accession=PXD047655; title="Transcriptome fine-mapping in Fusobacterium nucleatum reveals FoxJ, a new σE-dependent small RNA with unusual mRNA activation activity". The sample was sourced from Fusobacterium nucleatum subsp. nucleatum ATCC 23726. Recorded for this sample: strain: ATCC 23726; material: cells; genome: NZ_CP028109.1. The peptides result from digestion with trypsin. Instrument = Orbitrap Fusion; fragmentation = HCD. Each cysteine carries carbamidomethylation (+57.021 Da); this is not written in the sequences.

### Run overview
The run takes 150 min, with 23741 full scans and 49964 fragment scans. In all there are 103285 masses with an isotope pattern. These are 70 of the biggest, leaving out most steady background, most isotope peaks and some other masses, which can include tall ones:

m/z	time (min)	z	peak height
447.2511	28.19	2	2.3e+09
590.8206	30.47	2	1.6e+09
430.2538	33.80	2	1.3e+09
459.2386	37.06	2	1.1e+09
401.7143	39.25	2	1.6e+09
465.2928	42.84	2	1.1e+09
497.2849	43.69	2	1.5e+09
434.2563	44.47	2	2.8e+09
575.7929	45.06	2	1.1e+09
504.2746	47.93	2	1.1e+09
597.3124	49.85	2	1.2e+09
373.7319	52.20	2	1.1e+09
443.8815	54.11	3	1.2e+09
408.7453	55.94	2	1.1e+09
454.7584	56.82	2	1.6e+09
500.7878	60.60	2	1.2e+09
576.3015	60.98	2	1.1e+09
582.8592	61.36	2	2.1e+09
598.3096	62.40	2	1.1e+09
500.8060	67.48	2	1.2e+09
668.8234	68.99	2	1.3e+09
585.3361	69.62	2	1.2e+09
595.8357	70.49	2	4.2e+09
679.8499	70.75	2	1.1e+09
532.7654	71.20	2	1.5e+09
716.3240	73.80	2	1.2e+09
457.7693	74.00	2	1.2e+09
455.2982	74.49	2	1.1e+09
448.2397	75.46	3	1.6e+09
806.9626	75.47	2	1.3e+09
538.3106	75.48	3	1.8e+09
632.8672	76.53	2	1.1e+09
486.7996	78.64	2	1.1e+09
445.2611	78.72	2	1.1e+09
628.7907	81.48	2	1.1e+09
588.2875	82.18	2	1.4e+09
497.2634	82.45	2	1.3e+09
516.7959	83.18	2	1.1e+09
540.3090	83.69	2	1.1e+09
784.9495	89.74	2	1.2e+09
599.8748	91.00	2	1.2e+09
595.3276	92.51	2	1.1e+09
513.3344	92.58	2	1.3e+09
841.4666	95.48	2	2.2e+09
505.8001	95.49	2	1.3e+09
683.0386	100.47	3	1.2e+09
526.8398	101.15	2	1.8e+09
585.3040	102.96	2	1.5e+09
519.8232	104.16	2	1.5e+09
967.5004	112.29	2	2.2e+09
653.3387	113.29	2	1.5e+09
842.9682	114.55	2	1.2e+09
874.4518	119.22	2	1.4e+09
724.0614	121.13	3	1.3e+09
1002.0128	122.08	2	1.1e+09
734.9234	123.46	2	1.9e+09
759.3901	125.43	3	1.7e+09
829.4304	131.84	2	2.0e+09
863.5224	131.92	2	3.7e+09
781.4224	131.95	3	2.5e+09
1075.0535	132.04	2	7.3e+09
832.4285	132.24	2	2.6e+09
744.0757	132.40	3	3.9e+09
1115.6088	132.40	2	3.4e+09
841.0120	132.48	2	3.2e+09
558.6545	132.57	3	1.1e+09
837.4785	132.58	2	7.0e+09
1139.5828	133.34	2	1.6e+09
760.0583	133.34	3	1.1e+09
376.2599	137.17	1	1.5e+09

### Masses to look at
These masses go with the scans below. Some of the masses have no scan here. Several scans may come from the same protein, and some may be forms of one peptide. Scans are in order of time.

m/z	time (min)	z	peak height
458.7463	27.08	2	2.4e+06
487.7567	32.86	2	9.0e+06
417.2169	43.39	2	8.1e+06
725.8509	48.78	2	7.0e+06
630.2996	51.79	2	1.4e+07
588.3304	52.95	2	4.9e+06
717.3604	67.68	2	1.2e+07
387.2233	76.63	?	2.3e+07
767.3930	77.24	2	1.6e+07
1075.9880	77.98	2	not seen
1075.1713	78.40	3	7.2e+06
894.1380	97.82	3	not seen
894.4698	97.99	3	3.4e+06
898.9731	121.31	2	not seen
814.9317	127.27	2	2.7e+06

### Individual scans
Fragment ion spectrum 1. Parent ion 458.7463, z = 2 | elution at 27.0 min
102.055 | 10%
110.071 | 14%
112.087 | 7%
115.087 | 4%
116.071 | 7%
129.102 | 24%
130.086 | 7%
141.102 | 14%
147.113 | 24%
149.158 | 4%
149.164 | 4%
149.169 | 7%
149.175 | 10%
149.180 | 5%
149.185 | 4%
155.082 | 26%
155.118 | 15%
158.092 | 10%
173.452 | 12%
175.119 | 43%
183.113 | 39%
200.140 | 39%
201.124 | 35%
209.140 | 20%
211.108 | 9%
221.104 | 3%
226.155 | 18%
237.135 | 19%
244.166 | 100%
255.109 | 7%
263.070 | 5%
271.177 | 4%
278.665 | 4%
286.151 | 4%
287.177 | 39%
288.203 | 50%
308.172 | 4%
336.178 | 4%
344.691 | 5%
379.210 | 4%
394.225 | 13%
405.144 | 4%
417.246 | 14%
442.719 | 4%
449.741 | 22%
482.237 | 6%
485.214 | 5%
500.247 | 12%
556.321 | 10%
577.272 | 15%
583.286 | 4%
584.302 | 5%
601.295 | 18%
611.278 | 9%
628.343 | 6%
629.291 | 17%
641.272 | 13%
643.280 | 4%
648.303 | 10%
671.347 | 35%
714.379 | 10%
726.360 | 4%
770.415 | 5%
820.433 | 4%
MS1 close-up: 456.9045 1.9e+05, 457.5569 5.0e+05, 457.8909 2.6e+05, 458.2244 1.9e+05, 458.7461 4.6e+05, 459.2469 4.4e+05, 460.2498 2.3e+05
Best hit: EVDREIR, 0.99
Protein: 1-deoxy-D-xylulose 5-phosphate reductoisomerase (dxr, Q8R622)
What each peak is:
102.055 | 10% [a1]
110.071 | 14% [?]
112.087 | 7% [imm(R-NH3)]
115.087 | 4% [?]
116.071 | 7% [?]
129.102 | 24% [?]
130.086 | 7% [?]
141.102 | 14% [?]
147.113 | 24% [?]
149.158 | 4% [?]
149.164 | 4% [?]
149.169 | 7% [?]
149.175 | 10% [?]
149.180 | 5% [?]
149.185 | 4% [?]
155.082 | 26% [?]
155.118 | 15% [?]
158.092 | 10% [y1-NH3]
173.452 | 12% [?]
175.119 | 43% [y1]
183.113 | 39% [?]
200.140 | 39% [?]
201.124 | 35% [a2]
209.140 | 20% [?]
211.108 | 9% [b2-H2O]
221.104 | 3% [?]
226.155 | 18% [?]
237.135 | 19% [?]
244.166 | 100% [?]
255.109 | 7% [?]
263.070 | 5% [?]
271.177 | 4% [y2-NH3]
278.665 | 4% [y4-NH3 2+]
286.151 | 4% [?]
287.177 | 39% [y4 2+]
288.203 | 50% [y2]
308.172 | 4% [?]
336.178 | 4% [y5-NH3 2+]
344.691 | 5% [y5 2+]
379.210 | 4% [?]
394.225 | 13% [y6 2+]
405.144 | 4% [?]
417.246 | 14% [y3]
442.719 | 4% [?]
449.741 | 22% [precursor-H2O 2+]
482.237 | 6% [b4-H2O]
485.214 | 5% [?]
500.247 | 12% [b4]
556.321 | 10% [y4-NH3]
577.272 | 15% [?]
583.286 | 4% [?]
584.302 | 5% [?]
601.295 | 18% [a5]
611.278 | 9% [b5-H2O]
628.343 | 6% [?]
629.291 | 17% [b5]
641.272 | 13% [?]
643.280 | 4% [?]
648.303 | 10% [?]
671.347 | 35% [y5-NH3]
714.379 | 10% [?]
726.360 | 4% [?]
770.415 | 5% [y6-NH3]
820.433 | 4% [?]

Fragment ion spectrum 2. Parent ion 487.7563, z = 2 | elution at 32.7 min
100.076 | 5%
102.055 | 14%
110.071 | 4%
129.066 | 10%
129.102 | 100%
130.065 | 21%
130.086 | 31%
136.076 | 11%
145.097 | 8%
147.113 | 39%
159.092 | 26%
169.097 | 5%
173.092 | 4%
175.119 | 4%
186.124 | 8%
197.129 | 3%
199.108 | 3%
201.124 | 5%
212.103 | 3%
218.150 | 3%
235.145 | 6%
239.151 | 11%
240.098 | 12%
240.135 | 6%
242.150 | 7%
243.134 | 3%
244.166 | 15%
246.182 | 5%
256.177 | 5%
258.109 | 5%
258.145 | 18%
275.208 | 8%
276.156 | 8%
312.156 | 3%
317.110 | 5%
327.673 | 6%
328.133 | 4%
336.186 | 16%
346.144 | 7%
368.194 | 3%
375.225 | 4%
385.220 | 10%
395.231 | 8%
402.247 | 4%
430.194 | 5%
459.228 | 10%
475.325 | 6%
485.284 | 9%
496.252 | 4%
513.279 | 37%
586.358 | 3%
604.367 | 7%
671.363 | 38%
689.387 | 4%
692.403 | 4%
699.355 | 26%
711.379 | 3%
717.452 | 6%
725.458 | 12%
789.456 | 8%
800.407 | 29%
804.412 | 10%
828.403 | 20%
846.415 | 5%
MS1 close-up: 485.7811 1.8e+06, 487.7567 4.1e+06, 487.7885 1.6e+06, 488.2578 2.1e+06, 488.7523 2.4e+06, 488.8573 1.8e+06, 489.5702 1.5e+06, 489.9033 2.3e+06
Best hit: VREQWEK, 0.99
Protein: 1-deoxy-D-xylulose 5-phosphate reductoisomerase (dxr, Q8R622)
What each peak is:
100.076 | 5% [?]
102.055 | 14% [imm(E)]
110.071 | 4% [?]
129.066 | 10% [?]
129.102 | 100% [y1-H2O]
130.065 | 21% [?]
130.086 | 31% [y1-NH3]
136.076 | 11% [?]
145.097 | 8% [?]
147.113 | 39% [y1]
159.092 | 26% [imm(W)]
169.097 | 5% [?]
173.092 | 4% [?]
175.119 | 4% [?]
186.124 | 8% [?]
197.129 | 3% [?]
199.108 | 3% [?]
201.124 | 5% [?]
212.103 | 3% [?]
218.150 | 3% [?]
235.145 | 6% [?]
239.151 | 11% [b2-NH3]
240.098 | 12% [?]
240.135 | 6% [?]
242.150 | 7% [?]
243.134 | 3% [?]
244.166 | 15% [?]
246.182 | 5% [?]
256.177 | 5% [b2]
258.109 | 5% [?]
258.145 | 18% [y2-H2O]
275.208 | 8% [?]
276.156 | 8% [y2]
312.156 | 3% [?]
317.110 | 5% [?]
327.673 | 6% [?]
328.133 | 4% [?]
336.186 | 16% [?]
346.144 | 7% [?]
368.194 | 3% [b3-NH3]
375.225 | 4% [?]
385.220 | 10% [b3]
395.231 | 8% [?]
402.247 | 4% [?]
430.194 | 5% [?]
459.228 | 10% [?]
475.325 | 6% [?]
485.284 | 9% [a4]
496.252 | 4% [b4-NH3]
513.279 | 37% [b4]
586.358 | 3% [?]
604.367 | 7% [?]
671.363 | 38% [a5]
689.387 | 4% [?]
692.403 | 4% [?]
699.355 | 26% [b5]
711.379 | 3% [?]
717.452 | 6% [?]
725.458 | 12% [?]
789.456 | 8% [?]
800.407 | 29% [a6]
804.412 | 10% [?]
828.403 | 20% [b6]
846.415 | 5% [?]

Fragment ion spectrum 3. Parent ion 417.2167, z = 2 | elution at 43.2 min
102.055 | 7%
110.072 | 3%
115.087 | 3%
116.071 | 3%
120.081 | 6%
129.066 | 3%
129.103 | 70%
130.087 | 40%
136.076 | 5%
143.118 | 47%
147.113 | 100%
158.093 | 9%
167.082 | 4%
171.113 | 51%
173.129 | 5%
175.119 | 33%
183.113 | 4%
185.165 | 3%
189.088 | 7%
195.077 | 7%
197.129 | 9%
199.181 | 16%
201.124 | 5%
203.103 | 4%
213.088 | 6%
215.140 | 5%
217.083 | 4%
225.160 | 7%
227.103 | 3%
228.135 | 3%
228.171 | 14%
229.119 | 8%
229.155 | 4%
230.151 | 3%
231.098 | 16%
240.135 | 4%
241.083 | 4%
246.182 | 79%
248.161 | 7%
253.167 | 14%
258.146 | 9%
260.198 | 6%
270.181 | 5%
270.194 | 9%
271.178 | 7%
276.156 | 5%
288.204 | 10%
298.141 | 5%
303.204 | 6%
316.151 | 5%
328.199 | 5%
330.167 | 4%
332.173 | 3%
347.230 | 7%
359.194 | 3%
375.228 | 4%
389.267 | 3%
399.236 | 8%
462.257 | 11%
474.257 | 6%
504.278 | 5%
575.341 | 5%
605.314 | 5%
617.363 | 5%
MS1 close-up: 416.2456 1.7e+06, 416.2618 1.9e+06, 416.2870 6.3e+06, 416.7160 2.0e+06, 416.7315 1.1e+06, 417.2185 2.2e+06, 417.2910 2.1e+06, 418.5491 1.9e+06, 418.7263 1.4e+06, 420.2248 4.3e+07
Best hit: EELDSIK, 0.98
Protein: Lipoprotein (HMPREF0397_0201, D5RAG6)
What each peak is:
102.055 | 7% [a1]
110.072 | 3% [?]
115.087 | 3% [?]
116.071 | 3% [?]
120.081 | 6% [?]
129.066 | 3% [?]
129.103 | 70% [y1-H2O]
130.087 | 40% [y1-NH3]
136.076 | 5% [?]
143.118 | 47% [?]
147.113 | 100% [y1]
158.093 | 9% [?]
167.082 | 4% [?]
171.113 | 51% [?]
173.129 | 5% [?]
175.119 | 33% [?]
183.113 | 4% [?]
185.165 | 3% [?]
189.088 | 7% [?]
195.077 | 7% [?]
197.129 | 9% [?]
199.181 | 16% [?]
201.124 | 5% [?]
203.103 | 4% [?]
213.088 | 6% [?]
215.140 | 5% [?]
217.083 | 4% [?]
225.160 | 7% [?]
227.103 | 3% [?]
228.135 | 3% [?]
228.171 | 14% [?]
229.119 | 8% [?]
229.155 | 4% [?]
230.151 | 3% [?]
231.098 | 16% [a2]
240.135 | 4% [?]
241.083 | 4% [b2-H2O]
246.182 | 79% [?]
248.161 | 7% [?]
253.167 | 14% [?]
258.146 | 9% [?]
260.198 | 6% [y2]
270.181 | 5% [?]
270.194 | 9% [?]
271.178 | 7% [?]
276.156 | 5% [?]
288.204 | 10% [?]
298.141 | 5% [int. LDS-H2O]
303.204 | 6% [?]
316.151 | 5% [int. LDS]
328.199 | 5% [?]
330.167 | 4% [?]
332.173 | 3% [?]
347.230 | 7% [y3]
359.194 | 3% [?]
375.228 | 4% [?]
389.267 | 3% [?]
399.236 | 8% [?]
462.257 | 11% [y4]
474.257 | 6% [?]
504.278 | 5% [?]
575.341 | 5% [y5]
605.314 | 5% [?]
617.363 | 5% [?]

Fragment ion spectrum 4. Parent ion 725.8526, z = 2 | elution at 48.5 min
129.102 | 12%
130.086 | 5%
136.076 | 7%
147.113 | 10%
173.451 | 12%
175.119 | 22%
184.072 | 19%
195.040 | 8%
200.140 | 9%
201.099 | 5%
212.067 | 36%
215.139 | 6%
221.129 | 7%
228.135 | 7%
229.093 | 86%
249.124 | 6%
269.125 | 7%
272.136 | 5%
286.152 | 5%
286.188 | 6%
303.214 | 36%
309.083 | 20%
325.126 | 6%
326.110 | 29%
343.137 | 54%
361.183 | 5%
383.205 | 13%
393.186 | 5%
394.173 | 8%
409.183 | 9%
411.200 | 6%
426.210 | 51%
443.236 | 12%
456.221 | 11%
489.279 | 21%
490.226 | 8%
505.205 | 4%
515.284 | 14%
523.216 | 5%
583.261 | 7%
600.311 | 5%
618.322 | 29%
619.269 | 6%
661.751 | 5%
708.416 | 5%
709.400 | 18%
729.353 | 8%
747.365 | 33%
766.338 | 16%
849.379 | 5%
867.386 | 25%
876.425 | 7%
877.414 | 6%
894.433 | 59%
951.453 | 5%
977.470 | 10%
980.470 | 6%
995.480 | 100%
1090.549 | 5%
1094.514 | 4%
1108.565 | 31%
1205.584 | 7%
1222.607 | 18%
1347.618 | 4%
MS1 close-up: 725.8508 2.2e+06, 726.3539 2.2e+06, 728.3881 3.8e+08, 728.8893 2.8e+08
Best hit: NNNLTFEEADRK, 0.99
Protein: 1-deoxy-D-xylulose 5-phosphate reductoisomerase (dxr, Q8R622)
What each peak is:
129.102 | 12% [y1-H2O]
130.086 | 5% [y1-NH3]
136.076 | 7% [?]
147.113 | 10% [y1]
173.451 | 12% [?]
175.119 | 22% [?]
184.072 | 19% [?]
195.040 | 8% [?]
200.140 | 9% [int. NL-CO]
201.099 | 5% [a2]
212.067 | 36% [b2-NH3]
215.139 | 6% [int. LT]
221.129 | 7% [int. TF-CO]
228.135 | 7% [int. NL]
229.093 | 86% [b2]
249.124 | 6% [int. TF]
269.125 | 7% [?]
272.136 | 5% [int. DR]
286.152 | 5% [?]
286.188 | 6% [y2-NH3]
303.214 | 36% [y2]
309.083 | 20% [?]
325.126 | 6% [b3-H2O]
326.110 | 29% [b3-NH3]
343.137 | 54% [b3]
361.183 | 5% [?]
383.205 | 13% [?]
393.186 | 5% [?]
394.173 | 8% [?]
409.183 | 9% [?]
411.200 | 6% [?]
426.210 | 51% [?]
443.236 | 12% [?]
456.221 | 11% [b4]
489.279 | 21% [y4]
490.226 | 8% [?]
505.205 | 4% [?]
515.284 | 14% [?]
523.216 | 5% [?]
583.261 | 7% [?]
600.311 | 5% [y5-H2O]
618.322 | 29% [y5]
619.269 | 6% [?]
661.751 | 5% [?]
708.416 | 5% [?]
709.400 | 18% [?]
729.353 | 8% [y6-H2O]
747.365 | 33% [y6]
766.338 | 16% [?]
849.379 | 5% [?]
867.386 | 25% [?]
876.425 | 7% [y7-H2O]
877.414 | 6% [y7-NH3]
894.433 | 59% [y7]
951.453 | 5% [?]
977.470 | 10% [y8-H2O]
980.470 | 6% [?]
995.480 | 100% [y8]
1090.549 | 5% [y9-H2O]
1094.514 | 4% [?]
1108.565 | 31% [y9]
1205.584 | 7% [y10-NH3]
1222.607 | 18% [y10]
1347.618 | 4% [?]

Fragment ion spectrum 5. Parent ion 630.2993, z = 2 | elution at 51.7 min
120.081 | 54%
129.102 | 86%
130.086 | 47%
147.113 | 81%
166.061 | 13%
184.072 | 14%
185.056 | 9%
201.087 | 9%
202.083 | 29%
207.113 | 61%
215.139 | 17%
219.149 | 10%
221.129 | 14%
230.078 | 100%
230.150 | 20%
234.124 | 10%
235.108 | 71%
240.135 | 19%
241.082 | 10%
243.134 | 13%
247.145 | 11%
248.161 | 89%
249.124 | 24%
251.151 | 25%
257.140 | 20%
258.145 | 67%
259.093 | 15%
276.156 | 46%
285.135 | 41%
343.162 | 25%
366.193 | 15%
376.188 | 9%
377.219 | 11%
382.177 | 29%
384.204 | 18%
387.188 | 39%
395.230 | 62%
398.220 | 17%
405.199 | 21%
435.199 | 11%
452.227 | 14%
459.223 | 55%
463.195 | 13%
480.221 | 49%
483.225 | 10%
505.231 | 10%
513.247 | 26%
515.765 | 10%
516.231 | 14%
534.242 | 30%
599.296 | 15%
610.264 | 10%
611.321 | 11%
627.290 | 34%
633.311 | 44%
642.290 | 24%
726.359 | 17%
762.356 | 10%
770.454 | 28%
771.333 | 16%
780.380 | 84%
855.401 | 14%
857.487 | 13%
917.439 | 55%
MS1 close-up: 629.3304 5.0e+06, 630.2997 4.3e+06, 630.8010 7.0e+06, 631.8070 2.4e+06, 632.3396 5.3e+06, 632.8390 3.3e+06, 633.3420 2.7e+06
Best hit: NDIHFVEEEK, 0.99
Protein: Lipoprotein (HMPREF0397_0201, D5RAG6)
What each peak is:
120.081 | 54% [imm(F)]
129.102 | 86% [y1-H2O]
130.086 | 47% [y1-NH3]
147.113 | 81% [y1]
166.061 | 13% [?]
184.072 | 14% [?]
185.056 | 9% [?]
201.087 | 9% [?]
202.083 | 29% [a2]
207.113 | 61% [?]
215.139 | 17% [?]
219.149 | 10% [int. FV-CO]
221.129 | 14% [?]
230.078 | 100% [b2]
230.150 | 20% [?]
234.124 | 10% [?]
235.108 | 71% [?]
240.135 | 19% [?]
241.082 | 10% [int. EE-H2O]
243.134 | 13% [?]
247.145 | 11% [int. FV]
248.161 | 89% [?]
249.124 | 24% [?]
251.151 | 25% [int. IH]
257.140 | 20% [int. HF-CO]
258.145 | 67% [y2-H2O]
259.093 | 15% [int. EE]
276.156 | 46% [y2]
285.135 | 41% [int. HF]
343.162 | 25% [b3]
366.193 | 15% [?]
376.188 | 9% [int. FVE]
377.219 | 11% [?]
382.177 | 29% [y6-NH3 2+]
384.204 | 18% [int. HFV]
387.188 | 39% [y3-H2O]
395.230 | 62% [?]
398.220 | 17% [int. IHF]
405.199 | 21% [y3]
435.199 | 11% [?]
452.227 | 14% [a4]
459.223 | 55% [y7 2+]
463.195 | 13% [b4-NH3]
480.221 | 49% [b4]
483.225 | 10% [?]
505.231 | 10% [int. FVEE]
513.247 | 26% [int. DIHF]
515.765 | 10% [y8 2+]
516.231 | 14% [y4-H2O]
534.242 | 30% [y4]
599.296 | 15% [a5]
610.264 | 10% [b5-NH3]
611.321 | 11% [?]
627.290 | 34% [b5]
633.311 | 44% [y5]
642.290 | 24% [?]
726.359 | 17% [b6]
762.356 | 10% [?]
770.454 | 28% [?]
771.333 | 16% [?]
780.380 | 84% [y6]
855.401 | 14% [b7]
857.487 | 13% [?]
917.439 | 55% [y7]

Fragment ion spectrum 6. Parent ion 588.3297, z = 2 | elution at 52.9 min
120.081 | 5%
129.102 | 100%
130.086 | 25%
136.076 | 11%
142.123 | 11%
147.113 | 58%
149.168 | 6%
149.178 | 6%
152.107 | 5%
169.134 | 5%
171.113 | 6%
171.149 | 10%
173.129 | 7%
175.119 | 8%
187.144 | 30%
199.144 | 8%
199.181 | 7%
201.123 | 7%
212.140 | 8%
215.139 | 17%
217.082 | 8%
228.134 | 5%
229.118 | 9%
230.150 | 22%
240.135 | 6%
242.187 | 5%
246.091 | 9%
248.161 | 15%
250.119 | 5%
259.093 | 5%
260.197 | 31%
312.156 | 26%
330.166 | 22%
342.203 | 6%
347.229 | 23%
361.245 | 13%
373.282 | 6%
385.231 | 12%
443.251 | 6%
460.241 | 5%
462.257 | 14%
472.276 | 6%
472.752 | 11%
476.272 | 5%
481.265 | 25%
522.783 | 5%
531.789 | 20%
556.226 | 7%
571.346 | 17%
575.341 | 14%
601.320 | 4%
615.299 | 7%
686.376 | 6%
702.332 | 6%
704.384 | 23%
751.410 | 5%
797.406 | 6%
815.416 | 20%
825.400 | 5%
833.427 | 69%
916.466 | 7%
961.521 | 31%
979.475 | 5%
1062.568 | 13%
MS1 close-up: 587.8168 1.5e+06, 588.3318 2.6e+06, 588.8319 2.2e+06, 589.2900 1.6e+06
Against scan 3, the neutral mass is about 342.23 Da heavier. Recurring here: scan 3's y1, y2, y3, y4 and y5.
Best hit: LTKEELDSIK, 0.99
Protein: Lipoprotein (HMPREF0397_0201, D5RAG6)
What each peak is:
120.081 | 5% [?]
129.102 | 100% [y1-H2O]
130.086 | 25% [y1-NH3]
136.076 | 11% [?]
142.123 | 11% [?]
147.113 | 58% [y1]
149.168 | 6% [?]
149.178 | 6% [?]
152.107 | 5% [?]
169.134 | 5% [?]
171.113 | 6% [?]
171.149 | 10% [?]
173.129 | 7% [int. SI-CO]
175.119 | 8% [?]
187.144 | 30% [a2]
199.144 | 8% [?]
199.181 | 7% [?]
201.123 | 7% [int. SI]
212.140 | 8% [int. TK-H2O]
215.139 | 17% [b2]
217.082 | 8% [?]
228.134 | 5% [?]
229.118 | 9% [int. LD]
230.150 | 22% [int. TK]
240.135 | 6% [?]
242.187 | 5% [y2-H2O]
246.091 | 9% [?]
248.161 | 15% [?]
250.119 | 5% [?]
259.093 | 5% [int. EE]
260.197 | 31% [y2]
312.156 | 26% [?]
330.166 | 22% [?]
342.203 | 6% [?]
347.229 | 23% [y3]
361.245 | 13% [?]
373.282 | 6% [?]
385.231 | 12% [?]
443.251 | 6% [?]
460.241 | 5% [?]
462.257 | 14% [y4]
472.276 | 6% [b4]
472.752 | 11% [y8-NH3 2+]
476.272 | 5% [?]
481.265 | 25% [y8 2+]
522.783 | 5% [y9-H2O 2+]
531.789 | 20% [y9 2+]
556.226 | 7% [?]
571.346 | 17% [?]
575.341 | 14% [y5]
601.320 | 4% [b5]
615.299 | 7% [?]
686.376 | 6% [y6-H2O]
702.332 | 6% [?]
704.384 | 23% [y6]
751.410 | 5% [?]
797.406 | 6% [?]
815.416 | 20% [y7-H2O]
825.400 | 5% [?]
833.427 | 69% [y7]
916.466 | 7% [b8]
961.521 | 31% [y8]
979.475 | 5% [?]
1062.568 | 13% [y9]

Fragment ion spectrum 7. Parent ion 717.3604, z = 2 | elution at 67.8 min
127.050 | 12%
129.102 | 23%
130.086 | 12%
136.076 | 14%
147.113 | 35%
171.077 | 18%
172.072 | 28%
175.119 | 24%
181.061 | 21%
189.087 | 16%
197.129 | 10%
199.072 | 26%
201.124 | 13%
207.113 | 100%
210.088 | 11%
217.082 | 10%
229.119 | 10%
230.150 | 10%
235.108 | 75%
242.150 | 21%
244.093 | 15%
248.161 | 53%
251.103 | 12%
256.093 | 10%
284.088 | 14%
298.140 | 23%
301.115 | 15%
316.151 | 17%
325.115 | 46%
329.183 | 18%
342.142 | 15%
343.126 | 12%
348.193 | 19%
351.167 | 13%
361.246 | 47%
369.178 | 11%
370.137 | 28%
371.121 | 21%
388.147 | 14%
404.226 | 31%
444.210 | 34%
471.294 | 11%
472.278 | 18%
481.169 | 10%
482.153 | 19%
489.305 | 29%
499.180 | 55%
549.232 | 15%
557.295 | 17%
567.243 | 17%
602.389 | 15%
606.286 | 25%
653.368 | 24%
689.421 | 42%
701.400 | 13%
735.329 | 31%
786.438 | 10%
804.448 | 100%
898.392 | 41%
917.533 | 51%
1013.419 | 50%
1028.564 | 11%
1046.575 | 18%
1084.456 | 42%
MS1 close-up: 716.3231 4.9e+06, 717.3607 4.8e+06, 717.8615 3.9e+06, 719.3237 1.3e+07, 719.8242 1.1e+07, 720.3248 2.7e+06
Best hit: ESGNEIDSLQITK, 0.99
Protein: Lipoprotein (HMPREF0397_0201, D5RAG6)
What each peak is:
127.050 | 12% [?]
129.102 | 23% [y1-H2O]
130.086 | 12% [y1-NH3]
136.076 | 14% [?]
147.113 | 35% [y1]
171.077 | 18% [?]
172.072 | 28% [?]
175.119 | 24% [?]
181.061 | 21% [?]
189.087 | 16% [a2]
197.129 | 10% [?]
199.072 | 26% [b2-H2O]
201.124 | 13% [?]
207.113 | 100% [?]
210.088 | 11% [?]
217.082 | 10% [b2]
229.119 | 10% [?]
230.150 | 10% [y2-H2O]
235.108 | 75% [?]
242.150 | 21% [?]
244.093 | 15% [?]
248.161 | 53% [y2]
251.103 | 12% [?]
256.093 | 10% [b3-H2O]
284.088 | 14% [?]
298.140 | 23% [int. IDS-H2O]
301.115 | 15% [int. GNE]
316.151 | 17% [int. IDS]
325.115 | 46% [?]
329.183 | 18% [int. SLQ]
342.142 | 15% [?]
343.126 | 12% [?]
348.193 | 19% [?]
351.167 | 13% [?]
361.246 | 47% [y3]
369.178 | 11% [?]
370.137 | 28% [b4-H2O]
371.121 | 21% [b4-NH3]
388.147 | 14% [b4]
404.226 | 31% [?]
444.210 | 34% [int. DSLQ]
471.294 | 11% [y4-H2O]
472.278 | 18% [y4-NH3]
481.169 | 10% [?]
482.153 | 19% [?]
489.305 | 29% [y4]
499.180 | 55% [b5-H2O]
549.232 | 15% [?]
557.295 | 17% [?]
567.243 | 17% [?]
602.389 | 15% [y5]
606.286 | 25% [?]
653.368 | 24% [?]
689.421 | 42% [y6]
701.400 | 13% [?]
735.329 | 31% [?]
786.438 | 10% [y7-H2O]
804.448 | 100% [y7]
898.392 | 41% [?]
917.533 | 51% [y8]
1013.419 | 50% [?]
1028.564 | 11% [y9-H2O]
1046.575 | 18% [y9]
1084.456 | 42% [?]

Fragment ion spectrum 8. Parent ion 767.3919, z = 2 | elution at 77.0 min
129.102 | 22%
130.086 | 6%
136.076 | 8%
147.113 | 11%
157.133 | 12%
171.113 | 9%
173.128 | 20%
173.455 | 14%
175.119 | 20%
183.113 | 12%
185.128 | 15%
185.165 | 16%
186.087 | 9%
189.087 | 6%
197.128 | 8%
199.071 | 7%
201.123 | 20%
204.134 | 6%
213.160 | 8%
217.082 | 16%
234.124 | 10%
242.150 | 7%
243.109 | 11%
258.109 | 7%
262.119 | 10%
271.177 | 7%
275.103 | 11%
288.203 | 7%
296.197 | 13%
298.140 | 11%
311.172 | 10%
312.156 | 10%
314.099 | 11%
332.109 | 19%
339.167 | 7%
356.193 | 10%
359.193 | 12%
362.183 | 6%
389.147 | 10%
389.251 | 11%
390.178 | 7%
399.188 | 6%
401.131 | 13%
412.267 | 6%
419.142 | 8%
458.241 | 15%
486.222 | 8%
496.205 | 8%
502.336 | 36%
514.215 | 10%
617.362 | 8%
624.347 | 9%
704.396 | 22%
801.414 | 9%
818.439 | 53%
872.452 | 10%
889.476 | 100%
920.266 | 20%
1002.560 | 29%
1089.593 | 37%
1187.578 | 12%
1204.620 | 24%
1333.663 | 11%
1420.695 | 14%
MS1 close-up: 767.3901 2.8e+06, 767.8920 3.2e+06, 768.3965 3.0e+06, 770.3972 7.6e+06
Best hit: ISEDSLANSDLTLR, 0.99
Protein: Lipoprotein (HMPREF0397_0201, D5RAG6)
What each peak is:
129.102 | 22% [?]
130.086 | 6% [?]
136.076 | 8% [?]
147.113 | 11% [?]
157.133 | 12% [int. LA-CO]
171.113 | 9% [?]
173.128 | 20% [a2]
173.455 | 14% [?]
175.119 | 20% [y1]
183.113 | 12% [b2-H2O]
185.128 | 15% [int. LA]
185.165 | 16% [?]
186.087 | 9% [int. AN]
189.087 | 6% [int. SE-CO]
197.128 | 8% [?]
199.071 | 7% [int. SE-H2O]
201.123 | 20% [b2]
204.134 | 6% [?]
213.160 | 8% [?]
217.082 | 16% [int. SE]
234.124 | 10% [?]
242.150 | 7% [?]
243.109 | 11% [?]
258.109 | 7% [?]
262.119 | 10% [?]
271.177 | 7% [y2-NH3]
275.103 | 11% [?]
288.203 | 7% [y2]
296.197 | 13% [?]
298.140 | 11% [?]
311.172 | 10% [?]
312.156 | 10% [b3-H2O]
314.099 | 11% [int. SED-H2O]
332.109 | 19% [int. SED]
339.167 | 7% [?]
356.193 | 10% [?]
359.193 | 12% [?]
362.183 | 6% [?]
389.147 | 10% [?]
389.251 | 11% [y3]
390.178 | 7% [?]
399.188 | 6% [?]
401.131 | 13% [?]
412.267 | 6% [?]
419.142 | 8% [int. SEDS]
458.241 | 15% [?]
486.222 | 8% [?]
496.205 | 8% [?]
502.336 | 36% [y4]
514.215 | 10% [b5-H2O]
617.362 | 8% [y5]
624.347 | 9% [?]
704.396 | 22% [y6]
801.414 | 9% [y7-NH3]
818.439 | 53% [y7]
872.452 | 10% [y8-NH3]
889.476 | 100% [y8]
920.266 | 20% [?]
1002.560 | 29% [y9]
1089.593 | 37% [y10]
1187.578 | 12% [?]
1204.620 | 24% [y11]
1333.663 | 11% [y12]
1420.695 | 14% [y13]

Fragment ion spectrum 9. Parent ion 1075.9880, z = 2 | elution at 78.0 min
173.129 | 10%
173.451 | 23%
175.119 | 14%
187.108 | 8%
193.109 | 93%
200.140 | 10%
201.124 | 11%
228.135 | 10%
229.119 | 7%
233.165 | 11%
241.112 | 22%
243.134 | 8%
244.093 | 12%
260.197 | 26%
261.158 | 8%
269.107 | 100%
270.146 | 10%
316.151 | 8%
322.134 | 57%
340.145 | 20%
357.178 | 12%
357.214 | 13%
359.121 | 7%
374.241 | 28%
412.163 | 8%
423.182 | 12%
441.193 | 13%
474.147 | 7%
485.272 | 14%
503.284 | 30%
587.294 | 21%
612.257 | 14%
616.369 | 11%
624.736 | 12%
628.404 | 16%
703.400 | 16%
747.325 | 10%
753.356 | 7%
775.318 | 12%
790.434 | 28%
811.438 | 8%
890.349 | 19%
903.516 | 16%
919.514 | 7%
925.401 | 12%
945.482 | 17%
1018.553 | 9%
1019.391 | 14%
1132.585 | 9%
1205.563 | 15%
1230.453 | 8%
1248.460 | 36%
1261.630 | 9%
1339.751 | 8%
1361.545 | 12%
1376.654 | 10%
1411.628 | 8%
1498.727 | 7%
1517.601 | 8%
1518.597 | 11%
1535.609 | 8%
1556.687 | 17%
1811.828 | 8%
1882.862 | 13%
Best hit: HMATGNYDENDLSSIENLK, 0.99
Protein: Lipoprotein (HMPREF0397_0201, D5RAG6)
What each peak is:
173.129 | 10% [int. LS-CO]
173.451 | 23% [?]
175.119 | 14% [?]
187.108 | 8% [?]
193.109 | 93% [?]
200.140 | 10% [int. NL-CO]
201.124 | 11% [int. LS]
228.135 | 10% [int. NL]
229.119 | 7% [int. DL]
233.165 | 11% [?]
241.112 | 22% [a2]
243.134 | 8% [int. IE]
244.093 | 12% [int. EN]
260.197 | 26% [y2]
261.158 | 8% [?]
269.107 | 100% [b2]
270.146 | 10% [?]
316.151 | 8% [int. DLS]
322.134 | 57% [b3-H2O]
340.145 | 20% [b3]
357.178 | 12% [int. IEN]
357.214 | 13% [y3-NH3]
359.121 | 7% [int. DEN]
374.241 | 28% [y3]
412.163 | 8% [?]
423.182 | 12% [b4-H2O]
441.193 | 13% [b4]
474.147 | 7% [int. DEND]
485.272 | 14% [y4-H2O]
503.284 | 30% [y4]
587.294 | 21% [?]
612.257 | 14% [b6]
616.369 | 11% [y5]
624.736 | 12% [b11 2+]
628.404 | 16% [?]
703.400 | 16% [y6]
747.325 | 10% [a7]
753.356 | 7% [?]
775.318 | 12% [b7]
790.434 | 28% [y7]
811.438 | 8% [?]
890.349 | 19% [b8]
903.516 | 16% [y8]
919.514 | 7% [?]
925.401 | 12% [?]
945.482 | 17% [?]
1018.553 | 9% [y9]
1019.391 | 14% [b9]
1132.585 | 9% [y10]
1205.563 | 15% [?]
1230.453 | 8% [b11-H2O]
1248.460 | 36% [b11]
1261.630 | 9% [y11]
1339.751 | 8% [?]
1361.545 | 12% [b12]
1376.654 | 10% [y12]
1411.628 | 8% [?]
1498.727 | 7% [?]
1517.601 | 8% [b14-H2O]
1518.597 | 11% [b14-NH3]
1535.609 | 8% [b14]
1556.687 | 17% [?]
1811.828 | 8% [y16]
1882.862 | 13% [y17]

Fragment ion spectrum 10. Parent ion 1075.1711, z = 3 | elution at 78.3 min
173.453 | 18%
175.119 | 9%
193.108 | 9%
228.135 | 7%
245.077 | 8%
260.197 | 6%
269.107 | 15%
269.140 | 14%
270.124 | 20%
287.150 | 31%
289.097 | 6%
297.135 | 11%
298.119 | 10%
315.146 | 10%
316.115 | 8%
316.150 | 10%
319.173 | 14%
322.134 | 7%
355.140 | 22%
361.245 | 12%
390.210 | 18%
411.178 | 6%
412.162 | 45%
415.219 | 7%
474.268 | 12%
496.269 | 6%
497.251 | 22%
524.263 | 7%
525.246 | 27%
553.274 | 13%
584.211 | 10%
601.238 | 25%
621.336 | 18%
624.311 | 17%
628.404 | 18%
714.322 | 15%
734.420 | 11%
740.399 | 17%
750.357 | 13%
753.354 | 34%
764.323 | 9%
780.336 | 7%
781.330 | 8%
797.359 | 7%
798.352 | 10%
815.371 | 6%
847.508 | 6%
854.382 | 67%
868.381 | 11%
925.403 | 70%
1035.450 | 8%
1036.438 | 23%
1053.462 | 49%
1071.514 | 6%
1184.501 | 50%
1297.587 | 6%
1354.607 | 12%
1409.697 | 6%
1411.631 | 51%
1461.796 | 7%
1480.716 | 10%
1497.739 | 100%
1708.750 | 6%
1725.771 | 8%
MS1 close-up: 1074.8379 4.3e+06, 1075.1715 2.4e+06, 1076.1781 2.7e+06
Best hit: DDLKNIEARHM[+15.9949]ATGNYDENDLSSIENLK via the M+2 peak, 0.10; or DDLKN[+0.9840]IEARHM[+15.9949]ATGNYDENDLSSIENLK via the M+1 peak, 0.10; or DDLKNIEARHM[+15.9949]ATGN[+0.9840]YDENDLSSIENLK via the M+1 peak, 0.10; or DDLKNIEARHM[+15.9949]ATGNYDENDLSSIEN[+0.9840]LK via the M+1 peak, 0.10; or anything else, 0.60
Protein: Lipoprotein (HMPREF0397_0201, D5RAG6), if the peptide is right
What each peak is (first sequence):
173.453 | 18% [?]
175.119 | 9% [?]
193.108 | 9% [?]
228.135 | 7% [?]
245.077 | 8% [?]
260.197 | 6% [y2]
269.107 | 15% [?]
269.140 | 14% [?]
270.124 | 20% [?]
287.150 | 31% [?]
289.097 | 6% [?]
297.135 | 11% [?]
298.119 | 10% [?]
315.146 | 10% [?]
316.115 | 8% [?]
316.150 | 10% [a3]
319.173 | 14% [?]
322.134 | 7% [?]
355.140 | 22% [?]
361.245 | 12% [?]
390.210 | 18% [?]
411.178 | 6% [?]
412.162 | 45% [?]
415.219 | 7% [?]
474.268 | 12% [?]
496.269 | 6% [?]
497.251 | 22% [?]
524.263 | 7% [?]
525.246 | 27% [?]
553.274 | 13% [?]
584.211 | 10% [?]
601.238 | 25% [?]
621.336 | 18% [?]
624.311 | 17% [?]
628.404 | 18% [?]
714.322 | 15% [?]
734.420 | 11% [?]
740.399 | 17% [?]
750.357 | 13% [?]
753.354 | 34% [?]
764.323 | 9% [?]
780.336 | 7% [?]
781.330 | 8% [?]
797.359 | 7% [?]
798.352 | 10% [?]
815.371 | 6% [?]
847.508 | 6% [?]
854.382 | 67% [?]
868.381 | 11% [?]
925.403 | 70% [?]
1035.450 | 8% [?]
1036.438 | 23% [?]
1053.462 | 49% [?]
1071.514 | 6% [?]
1184.501 | 50% [?]
1297.587 | 6% [?]
1354.607 | 12% [?]
1409.697 | 6% [?]
1411.631 | 51% [?]
1461.796 | 7% [?]
1480.716 | 10% [?]
1497.739 | 100% [?]
1708.750 | 6% [?]
1725.771 | 8% [?]

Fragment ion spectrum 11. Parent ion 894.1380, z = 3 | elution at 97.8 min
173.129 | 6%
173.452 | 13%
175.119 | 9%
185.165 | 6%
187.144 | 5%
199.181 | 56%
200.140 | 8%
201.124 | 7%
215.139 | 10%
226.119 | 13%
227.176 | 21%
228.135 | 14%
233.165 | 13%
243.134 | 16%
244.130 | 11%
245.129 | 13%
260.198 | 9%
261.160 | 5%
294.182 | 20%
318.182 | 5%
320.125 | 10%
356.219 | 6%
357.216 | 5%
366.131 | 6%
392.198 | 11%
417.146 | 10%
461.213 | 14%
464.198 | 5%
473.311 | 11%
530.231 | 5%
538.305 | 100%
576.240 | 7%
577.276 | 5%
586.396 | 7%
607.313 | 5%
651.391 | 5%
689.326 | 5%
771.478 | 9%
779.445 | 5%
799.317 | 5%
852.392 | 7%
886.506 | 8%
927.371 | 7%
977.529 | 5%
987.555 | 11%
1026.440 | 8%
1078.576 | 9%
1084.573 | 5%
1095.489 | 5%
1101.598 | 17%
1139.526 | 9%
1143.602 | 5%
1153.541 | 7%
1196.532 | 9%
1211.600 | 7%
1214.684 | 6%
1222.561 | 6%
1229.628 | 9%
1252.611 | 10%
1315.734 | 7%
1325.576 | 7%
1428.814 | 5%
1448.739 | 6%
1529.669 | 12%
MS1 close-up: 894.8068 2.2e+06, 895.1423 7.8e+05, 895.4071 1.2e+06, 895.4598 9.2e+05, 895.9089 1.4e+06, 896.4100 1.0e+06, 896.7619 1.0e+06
Best hit: IIEEAMNSHQVLTLNTDNALNVIK, 0.99
Protein: 1-deoxy-D-xylulose 5-phosphate reductoisomerase (dxr, Q8R622)
What each peak is:
173.129 | 6% [?]
173.452 | 13% [?]
175.119 | 9% [?]
185.165 | 6% [?]
187.144 | 5% [?]
199.181 | 56% [a2]
200.140 | 8% [?]
201.124 | 7% [?]
215.139 | 10% [?]
226.119 | 13% [?]
227.176 | 21% [b2]
228.135 | 14% [?]
233.165 | 13% [?]
243.134 | 16% [?]
244.130 | 11% [?]
245.129 | 13% [?]
260.198 | 9% [y2]
261.160 | 5% [?]
294.182 | 20% [?]
318.182 | 5% [?]
320.125 | 10% [?]
356.219 | 6% [b3]
357.216 | 5% [?]
366.131 | 6% [?]
392.198 | 11% [?]
417.146 | 10% [?]
461.213 | 14% [?]
464.198 | 5% [?]
473.311 | 11% [y4]
530.231 | 5% [?]
538.305 | 100% [?]
576.240 | 7% [?]
577.276 | 5% [b10 2+]
586.396 | 7% [y5]
607.313 | 5% [?]
651.391 | 5% [?]
689.326 | 5% [?]
771.478 | 9% [y7]
779.445 | 5% [?]
799.317 | 5% [?]
852.392 | 7% [?]
886.506 | 8% [y8]
927.371 | 7% [?]
977.529 | 5% [?]
987.555 | 11% [y9]
1026.440 | 8% [?]
1078.576 | 9% [?]
1084.573 | 5% [y10-NH3]
1095.489 | 5% [?]
1101.598 | 17% [y10]
1139.526 | 9% [?]
1143.602 | 5% [?]
1153.541 | 7% [b10]
1196.532 | 9% [?]
1211.600 | 7% [?]
1214.684 | 6% [y11]
1222.561 | 6% [?]
1229.628 | 9% [?]
1252.611 | 10% [b11]
1315.734 | 7% [y12]
1325.576 | 7% [?]
1428.814 | 5% [y13]
1448.739 | 6% [b13-H2O]
1529.669 | 12% [?]

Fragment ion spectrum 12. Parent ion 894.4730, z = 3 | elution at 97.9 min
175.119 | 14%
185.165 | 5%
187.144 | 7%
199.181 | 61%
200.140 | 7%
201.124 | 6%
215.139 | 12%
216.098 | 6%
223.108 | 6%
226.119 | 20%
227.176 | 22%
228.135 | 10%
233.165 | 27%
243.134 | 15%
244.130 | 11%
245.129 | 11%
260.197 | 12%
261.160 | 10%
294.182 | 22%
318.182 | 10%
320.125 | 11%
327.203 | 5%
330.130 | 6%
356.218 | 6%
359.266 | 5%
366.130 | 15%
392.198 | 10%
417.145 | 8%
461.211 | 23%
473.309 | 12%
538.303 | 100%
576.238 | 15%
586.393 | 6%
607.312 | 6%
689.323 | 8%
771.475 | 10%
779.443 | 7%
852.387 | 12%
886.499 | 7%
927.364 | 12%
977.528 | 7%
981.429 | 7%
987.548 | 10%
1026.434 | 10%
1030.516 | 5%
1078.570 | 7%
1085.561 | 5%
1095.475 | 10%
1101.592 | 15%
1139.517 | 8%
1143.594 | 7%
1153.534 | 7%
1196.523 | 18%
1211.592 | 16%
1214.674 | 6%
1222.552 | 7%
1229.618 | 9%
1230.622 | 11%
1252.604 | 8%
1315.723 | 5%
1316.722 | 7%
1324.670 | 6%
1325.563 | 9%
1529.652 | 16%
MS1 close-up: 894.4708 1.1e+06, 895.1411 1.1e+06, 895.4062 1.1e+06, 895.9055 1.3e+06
Best hit: IIEEAMNSHQVLTLNTDNALNVIK via the M+1 peak, 0.99
Protein: 1-deoxy-D-xylulose 5-phosphate reductoisomerase (dxr, Q8R622)
What each peak is:
175.119 | 14% [?]
185.165 | 5% [?]
187.144 | 7% [?]
199.181 | 61% [a2]
200.140 | 7% [?]
201.124 | 6% [?]
215.139 | 12% [?]
216.098 | 6% [?]
223.108 | 6% [?]
226.119 | 20% [?]
227.176 | 22% [b2]
228.135 | 10% [?]
233.165 | 27% [?]
243.134 | 15% [?]
244.130 | 11% [?]
245.129 | 11% [?]
260.197 | 12% [y2]
261.160 | 10% [?]
294.182 | 22% [?]
318.182 | 10% [?]
320.125 | 11% [?]
327.203 | 5% [int. LNV]
330.130 | 6% [int. EEA]
356.218 | 6% [b3]
359.266 | 5% [y3]
366.130 | 15% [?]
392.198 | 10% [?]
417.145 | 8% [?]
461.211 | 23% [?]
473.309 | 12% [y4]
538.303 | 100% [?]
576.238 | 15% [?]
586.393 | 6% [y5]
607.312 | 6% [?]
689.323 | 8% [?]
771.475 | 10% [y7]
779.443 | 7% [?]
852.387 | 12% [?]
886.499 | 7% [y8]
927.364 | 12% [?]
977.528 | 7% [?]
981.429 | 7% [?]
987.548 | 10% [y9]
1026.434 | 10% [?]
1030.516 | 5% [?]
1078.570 | 7% [?]
1085.561 | 5% [?]
1095.475 | 10% [?]
1101.592 | 15% [y10]
1139.517 | 8% [?]
1143.594 | 7% [?]
1153.534 | 7% [b10]
1196.523 | 18% [?]
1211.592 | 16% [?]
1214.674 | 6% [y11]
1222.552 | 7% [?]
1229.618 | 9% [?]
1230.622 | 11% [?]
1252.604 | 8% [b11]
1315.723 | 5% [y12]
1316.722 | 7% [y12 isotope]
1324.670 | 6% [?]
1325.563 | 9% [?]
1529.652 | 16% [?]

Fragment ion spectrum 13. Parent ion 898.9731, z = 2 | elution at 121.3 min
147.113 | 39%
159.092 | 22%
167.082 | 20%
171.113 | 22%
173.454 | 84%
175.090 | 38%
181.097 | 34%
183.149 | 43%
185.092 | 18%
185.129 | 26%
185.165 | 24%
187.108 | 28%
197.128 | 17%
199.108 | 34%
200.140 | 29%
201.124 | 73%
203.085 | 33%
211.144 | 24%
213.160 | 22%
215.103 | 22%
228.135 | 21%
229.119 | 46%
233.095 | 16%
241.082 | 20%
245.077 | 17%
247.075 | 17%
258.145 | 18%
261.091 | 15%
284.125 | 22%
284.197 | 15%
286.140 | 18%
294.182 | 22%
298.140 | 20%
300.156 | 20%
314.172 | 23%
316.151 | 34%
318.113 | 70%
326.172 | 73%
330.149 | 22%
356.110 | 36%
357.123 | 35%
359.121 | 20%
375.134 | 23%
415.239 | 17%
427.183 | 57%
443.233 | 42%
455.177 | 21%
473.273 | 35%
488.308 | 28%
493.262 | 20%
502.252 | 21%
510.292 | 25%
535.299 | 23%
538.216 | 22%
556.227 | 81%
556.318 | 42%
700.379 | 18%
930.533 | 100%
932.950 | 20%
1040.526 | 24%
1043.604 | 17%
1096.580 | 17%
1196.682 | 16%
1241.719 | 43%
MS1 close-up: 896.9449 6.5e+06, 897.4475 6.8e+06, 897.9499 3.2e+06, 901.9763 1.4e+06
Best hit: [-17.0265]-QEDVTPTIPTMILIDK, 0.99
Protein: Lipoprotein (HMPREF0397_0201, D5RAG6)
What each peak is:
147.113 | 39% [y1]
159.092 | 22% [?]
167.082 | 20% [?]
171.113 | 22% [?]
173.454 | 84% [?]
175.090 | 38% [?]
181.097 | 34% [?]
183.149 | 43% [?]
185.092 | 18% [?]
185.129 | 26% [?]
185.165 | 24% [?]
187.108 | 28% [?]
197.128 | 17% [?]
199.108 | 34% [?]
200.140 | 29% [?]
201.124 | 73% [?]
203.085 | 33% [?]
211.144 | 24% [?]
213.160 | 22% [?]
215.103 | 22% [?]
228.135 | 21% [?]
229.119 | 46% [?]
233.095 | 16% [?]
241.082 | 20% [b2]
245.077 | 17% [?]
247.075 | 17% [?]
258.145 | 18% [?]
261.091 | 15% [?]
284.125 | 22% [?]
284.197 | 15% [?]
286.140 | 18% [?]
294.182 | 22% [?]
298.140 | 20% [int. DVT-H2O]
300.156 | 20% [int. TPT]
314.172 | 23% [?]
316.151 | 34% [int. DVT]
318.113 | 70% [?]
326.172 | 73% [?]
330.149 | 22% [int. PTM]
356.110 | 36% [b3]
357.123 | 35% [?]
359.121 | 20% [?]
375.134 | 23% [?]
415.239 | 17% [?]
427.183 | 57% [a4]
443.233 | 42% [int. IPTM]
455.177 | 21% [b4]
473.273 | 35% [?]
488.308 | 28% [y4]
493.262 | 20% [?]
502.252 | 21% [?]
510.292 | 25% [int. PTIPT]
535.299 | 23% [?]
538.216 | 22% [b5-H2O]
556.227 | 81% [b5]
556.318 | 42% [int. PTMIL]
700.379 | 18% [?]
930.533 | 100% [y8]
932.950 | 20% [?]
1040.526 | 24% [?]
1043.604 | 17% [?]
1096.580 | 17% [?]
1196.682 | 16% [?]
1241.719 | 43% [y11]

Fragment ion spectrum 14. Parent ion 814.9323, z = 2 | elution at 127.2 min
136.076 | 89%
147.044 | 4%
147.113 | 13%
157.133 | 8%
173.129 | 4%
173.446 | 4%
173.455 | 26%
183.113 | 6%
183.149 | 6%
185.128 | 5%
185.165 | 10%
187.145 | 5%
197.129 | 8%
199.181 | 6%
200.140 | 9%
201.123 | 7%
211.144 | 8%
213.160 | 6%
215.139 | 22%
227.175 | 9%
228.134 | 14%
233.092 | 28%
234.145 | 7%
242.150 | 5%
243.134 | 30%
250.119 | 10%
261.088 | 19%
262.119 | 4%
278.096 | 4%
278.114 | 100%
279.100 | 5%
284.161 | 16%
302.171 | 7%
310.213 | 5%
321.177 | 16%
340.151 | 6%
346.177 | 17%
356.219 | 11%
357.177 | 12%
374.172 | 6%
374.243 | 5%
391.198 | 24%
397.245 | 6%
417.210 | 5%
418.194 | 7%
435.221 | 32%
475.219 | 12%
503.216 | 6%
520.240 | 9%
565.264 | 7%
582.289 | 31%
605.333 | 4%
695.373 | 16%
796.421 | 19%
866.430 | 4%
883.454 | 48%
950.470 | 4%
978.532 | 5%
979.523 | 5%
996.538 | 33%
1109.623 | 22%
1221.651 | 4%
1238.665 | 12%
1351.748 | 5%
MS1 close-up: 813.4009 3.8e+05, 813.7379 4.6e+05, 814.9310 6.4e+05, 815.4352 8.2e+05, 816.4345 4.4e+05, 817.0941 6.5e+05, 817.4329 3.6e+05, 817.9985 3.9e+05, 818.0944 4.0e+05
Best hit: YNLELLSTLFNSSK, 0.99
Protein: DUF4253 domain-containing protein (HMPREF0397_0221, D5RAI6)
What each peak is:
136.076 | 89% [imm(Y)]
147.044 | 4% [?]
147.113 | 13% [y1]
157.133 | 8% [?]
173.129 | 4% [int. LS-CO]
173.446 | 4% [?]
173.455 | 26% [?]
183.113 | 6% [int. LS-H2O]
183.149 | 6% [?]
185.128 | 5% [?]
185.165 | 10% [?]
187.145 | 5% [int. TL-CO]
197.129 | 8% [int. TL-H2O]
199.181 | 6% [int. LL-CO]
200.140 | 9% [int. NL-CO]
201.123 | 7% [int. LS]
211.144 | 8% [?]
213.160 | 6% [?]
215.139 | 22% [int. TL]
227.175 | 9% [int. LL]
228.134 | 14% [int. NL]
233.092 | 28% [?]
234.145 | 7% [y2]
242.150 | 5% [?]
243.134 | 30% [int. LE]
250.119 | 10% [a2]
261.088 | 19% [b2-NH3]
262.119 | 4% [int. FN]
278.096 | 4% [?]
278.114 | 100% [b2]
279.100 | 5% [?]
284.161 | 16% [int. LST-H2O]
302.171 | 7% [int. LST]
310.213 | 5% [?]
321.177 | 16% [y3]
340.151 | 6% [?]
346.177 | 17% [?]
356.219 | 11% [int. LEL]
357.177 | 12% [int. NLE]
374.172 | 6% [b3-NH3]
374.243 | 5% [?]
391.198 | 24% [b3]
397.245 | 6% [?]
417.210 | 5% [y4-H2O]
418.194 | 7% [y4-NH3]
435.221 | 32% [y4]
475.219 | 12% [?]
503.216 | 6% [b4-NH3]
520.240 | 9% [b4]
565.264 | 7% [y5-NH3]
582.289 | 31% [y5]
605.333 | 4% [?]
695.373 | 16% [y6]
796.421 | 19% [y7]
866.430 | 4% [y8-NH3]
883.454 | 48% [y8]
950.470 | 4% [?]
978.532 | 5% [y9-H2O]
979.523 | 5% [?]
996.538 | 33% [y9]
1109.623 | 22% [y10]
1221.651 | 4% [?]
1238.665 | 12% [y11]
1351.748 | 5% [y12]

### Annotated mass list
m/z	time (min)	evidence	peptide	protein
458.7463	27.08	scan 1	EVDREIR	dxr
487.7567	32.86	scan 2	VREQWEK	dxr
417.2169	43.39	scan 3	EELDSIK	Lipoprotein (D5RAG6)
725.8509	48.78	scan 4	NNNLTFEEADRK	dxr
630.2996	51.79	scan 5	NDIHFVEEEK	Lipoprotein (D5RAG6)
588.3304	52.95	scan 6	LTKEELDSIK	Lipoprotein (D5RAG6)
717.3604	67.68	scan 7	ESGNEIDSLQITK	Lipoprotein (D5RAG6)
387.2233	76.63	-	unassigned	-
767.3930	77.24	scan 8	ISEDSLANSDLTLR	Lipoprotein (D5RAG6)
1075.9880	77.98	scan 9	HMATGNYDENDLSSIENLK	Lipoprotein (D5RAG6)
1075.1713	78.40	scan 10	DDLKNIEARHM[+15.9949]ATGNYDENDLSSIENLK via the M+2 peak (only a guess)	Lipoprotein (D5RAG6), if the peptide is right
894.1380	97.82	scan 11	IIEEAMNSHQVLTLNTDNALNVIK	dxr
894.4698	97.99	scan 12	IIEEAMNSHQVLTLNTDNALNVIK via the M+1 peak	dxr
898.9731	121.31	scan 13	[-17.0265]-QEDVTPTIPTMILIDK	Lipoprotein (D5RAG6)
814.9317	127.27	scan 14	YNLELLSTLFNSSK	DUF4253 domain-containing protein (D5RAI6)

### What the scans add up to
- Scans 1, 2, 4, 11 and 12: 4 peptides of 1-deoxy-D-xylulose 5-phosphate reductoisomerase (dxr, Q8R622). These scans cover residues 291-302, 348-378 and 381-387 of its 387 residues.
- Scans 3, 5, 6, 7, 8, 9 and 13: 7 peptides of Lipoprotein (HMPREF0397_0201, D5RAG6). These scans cover residues 50-62, 74-97, 128-143 and 178-206 of its 206 residues. Scan 10 may belong here too.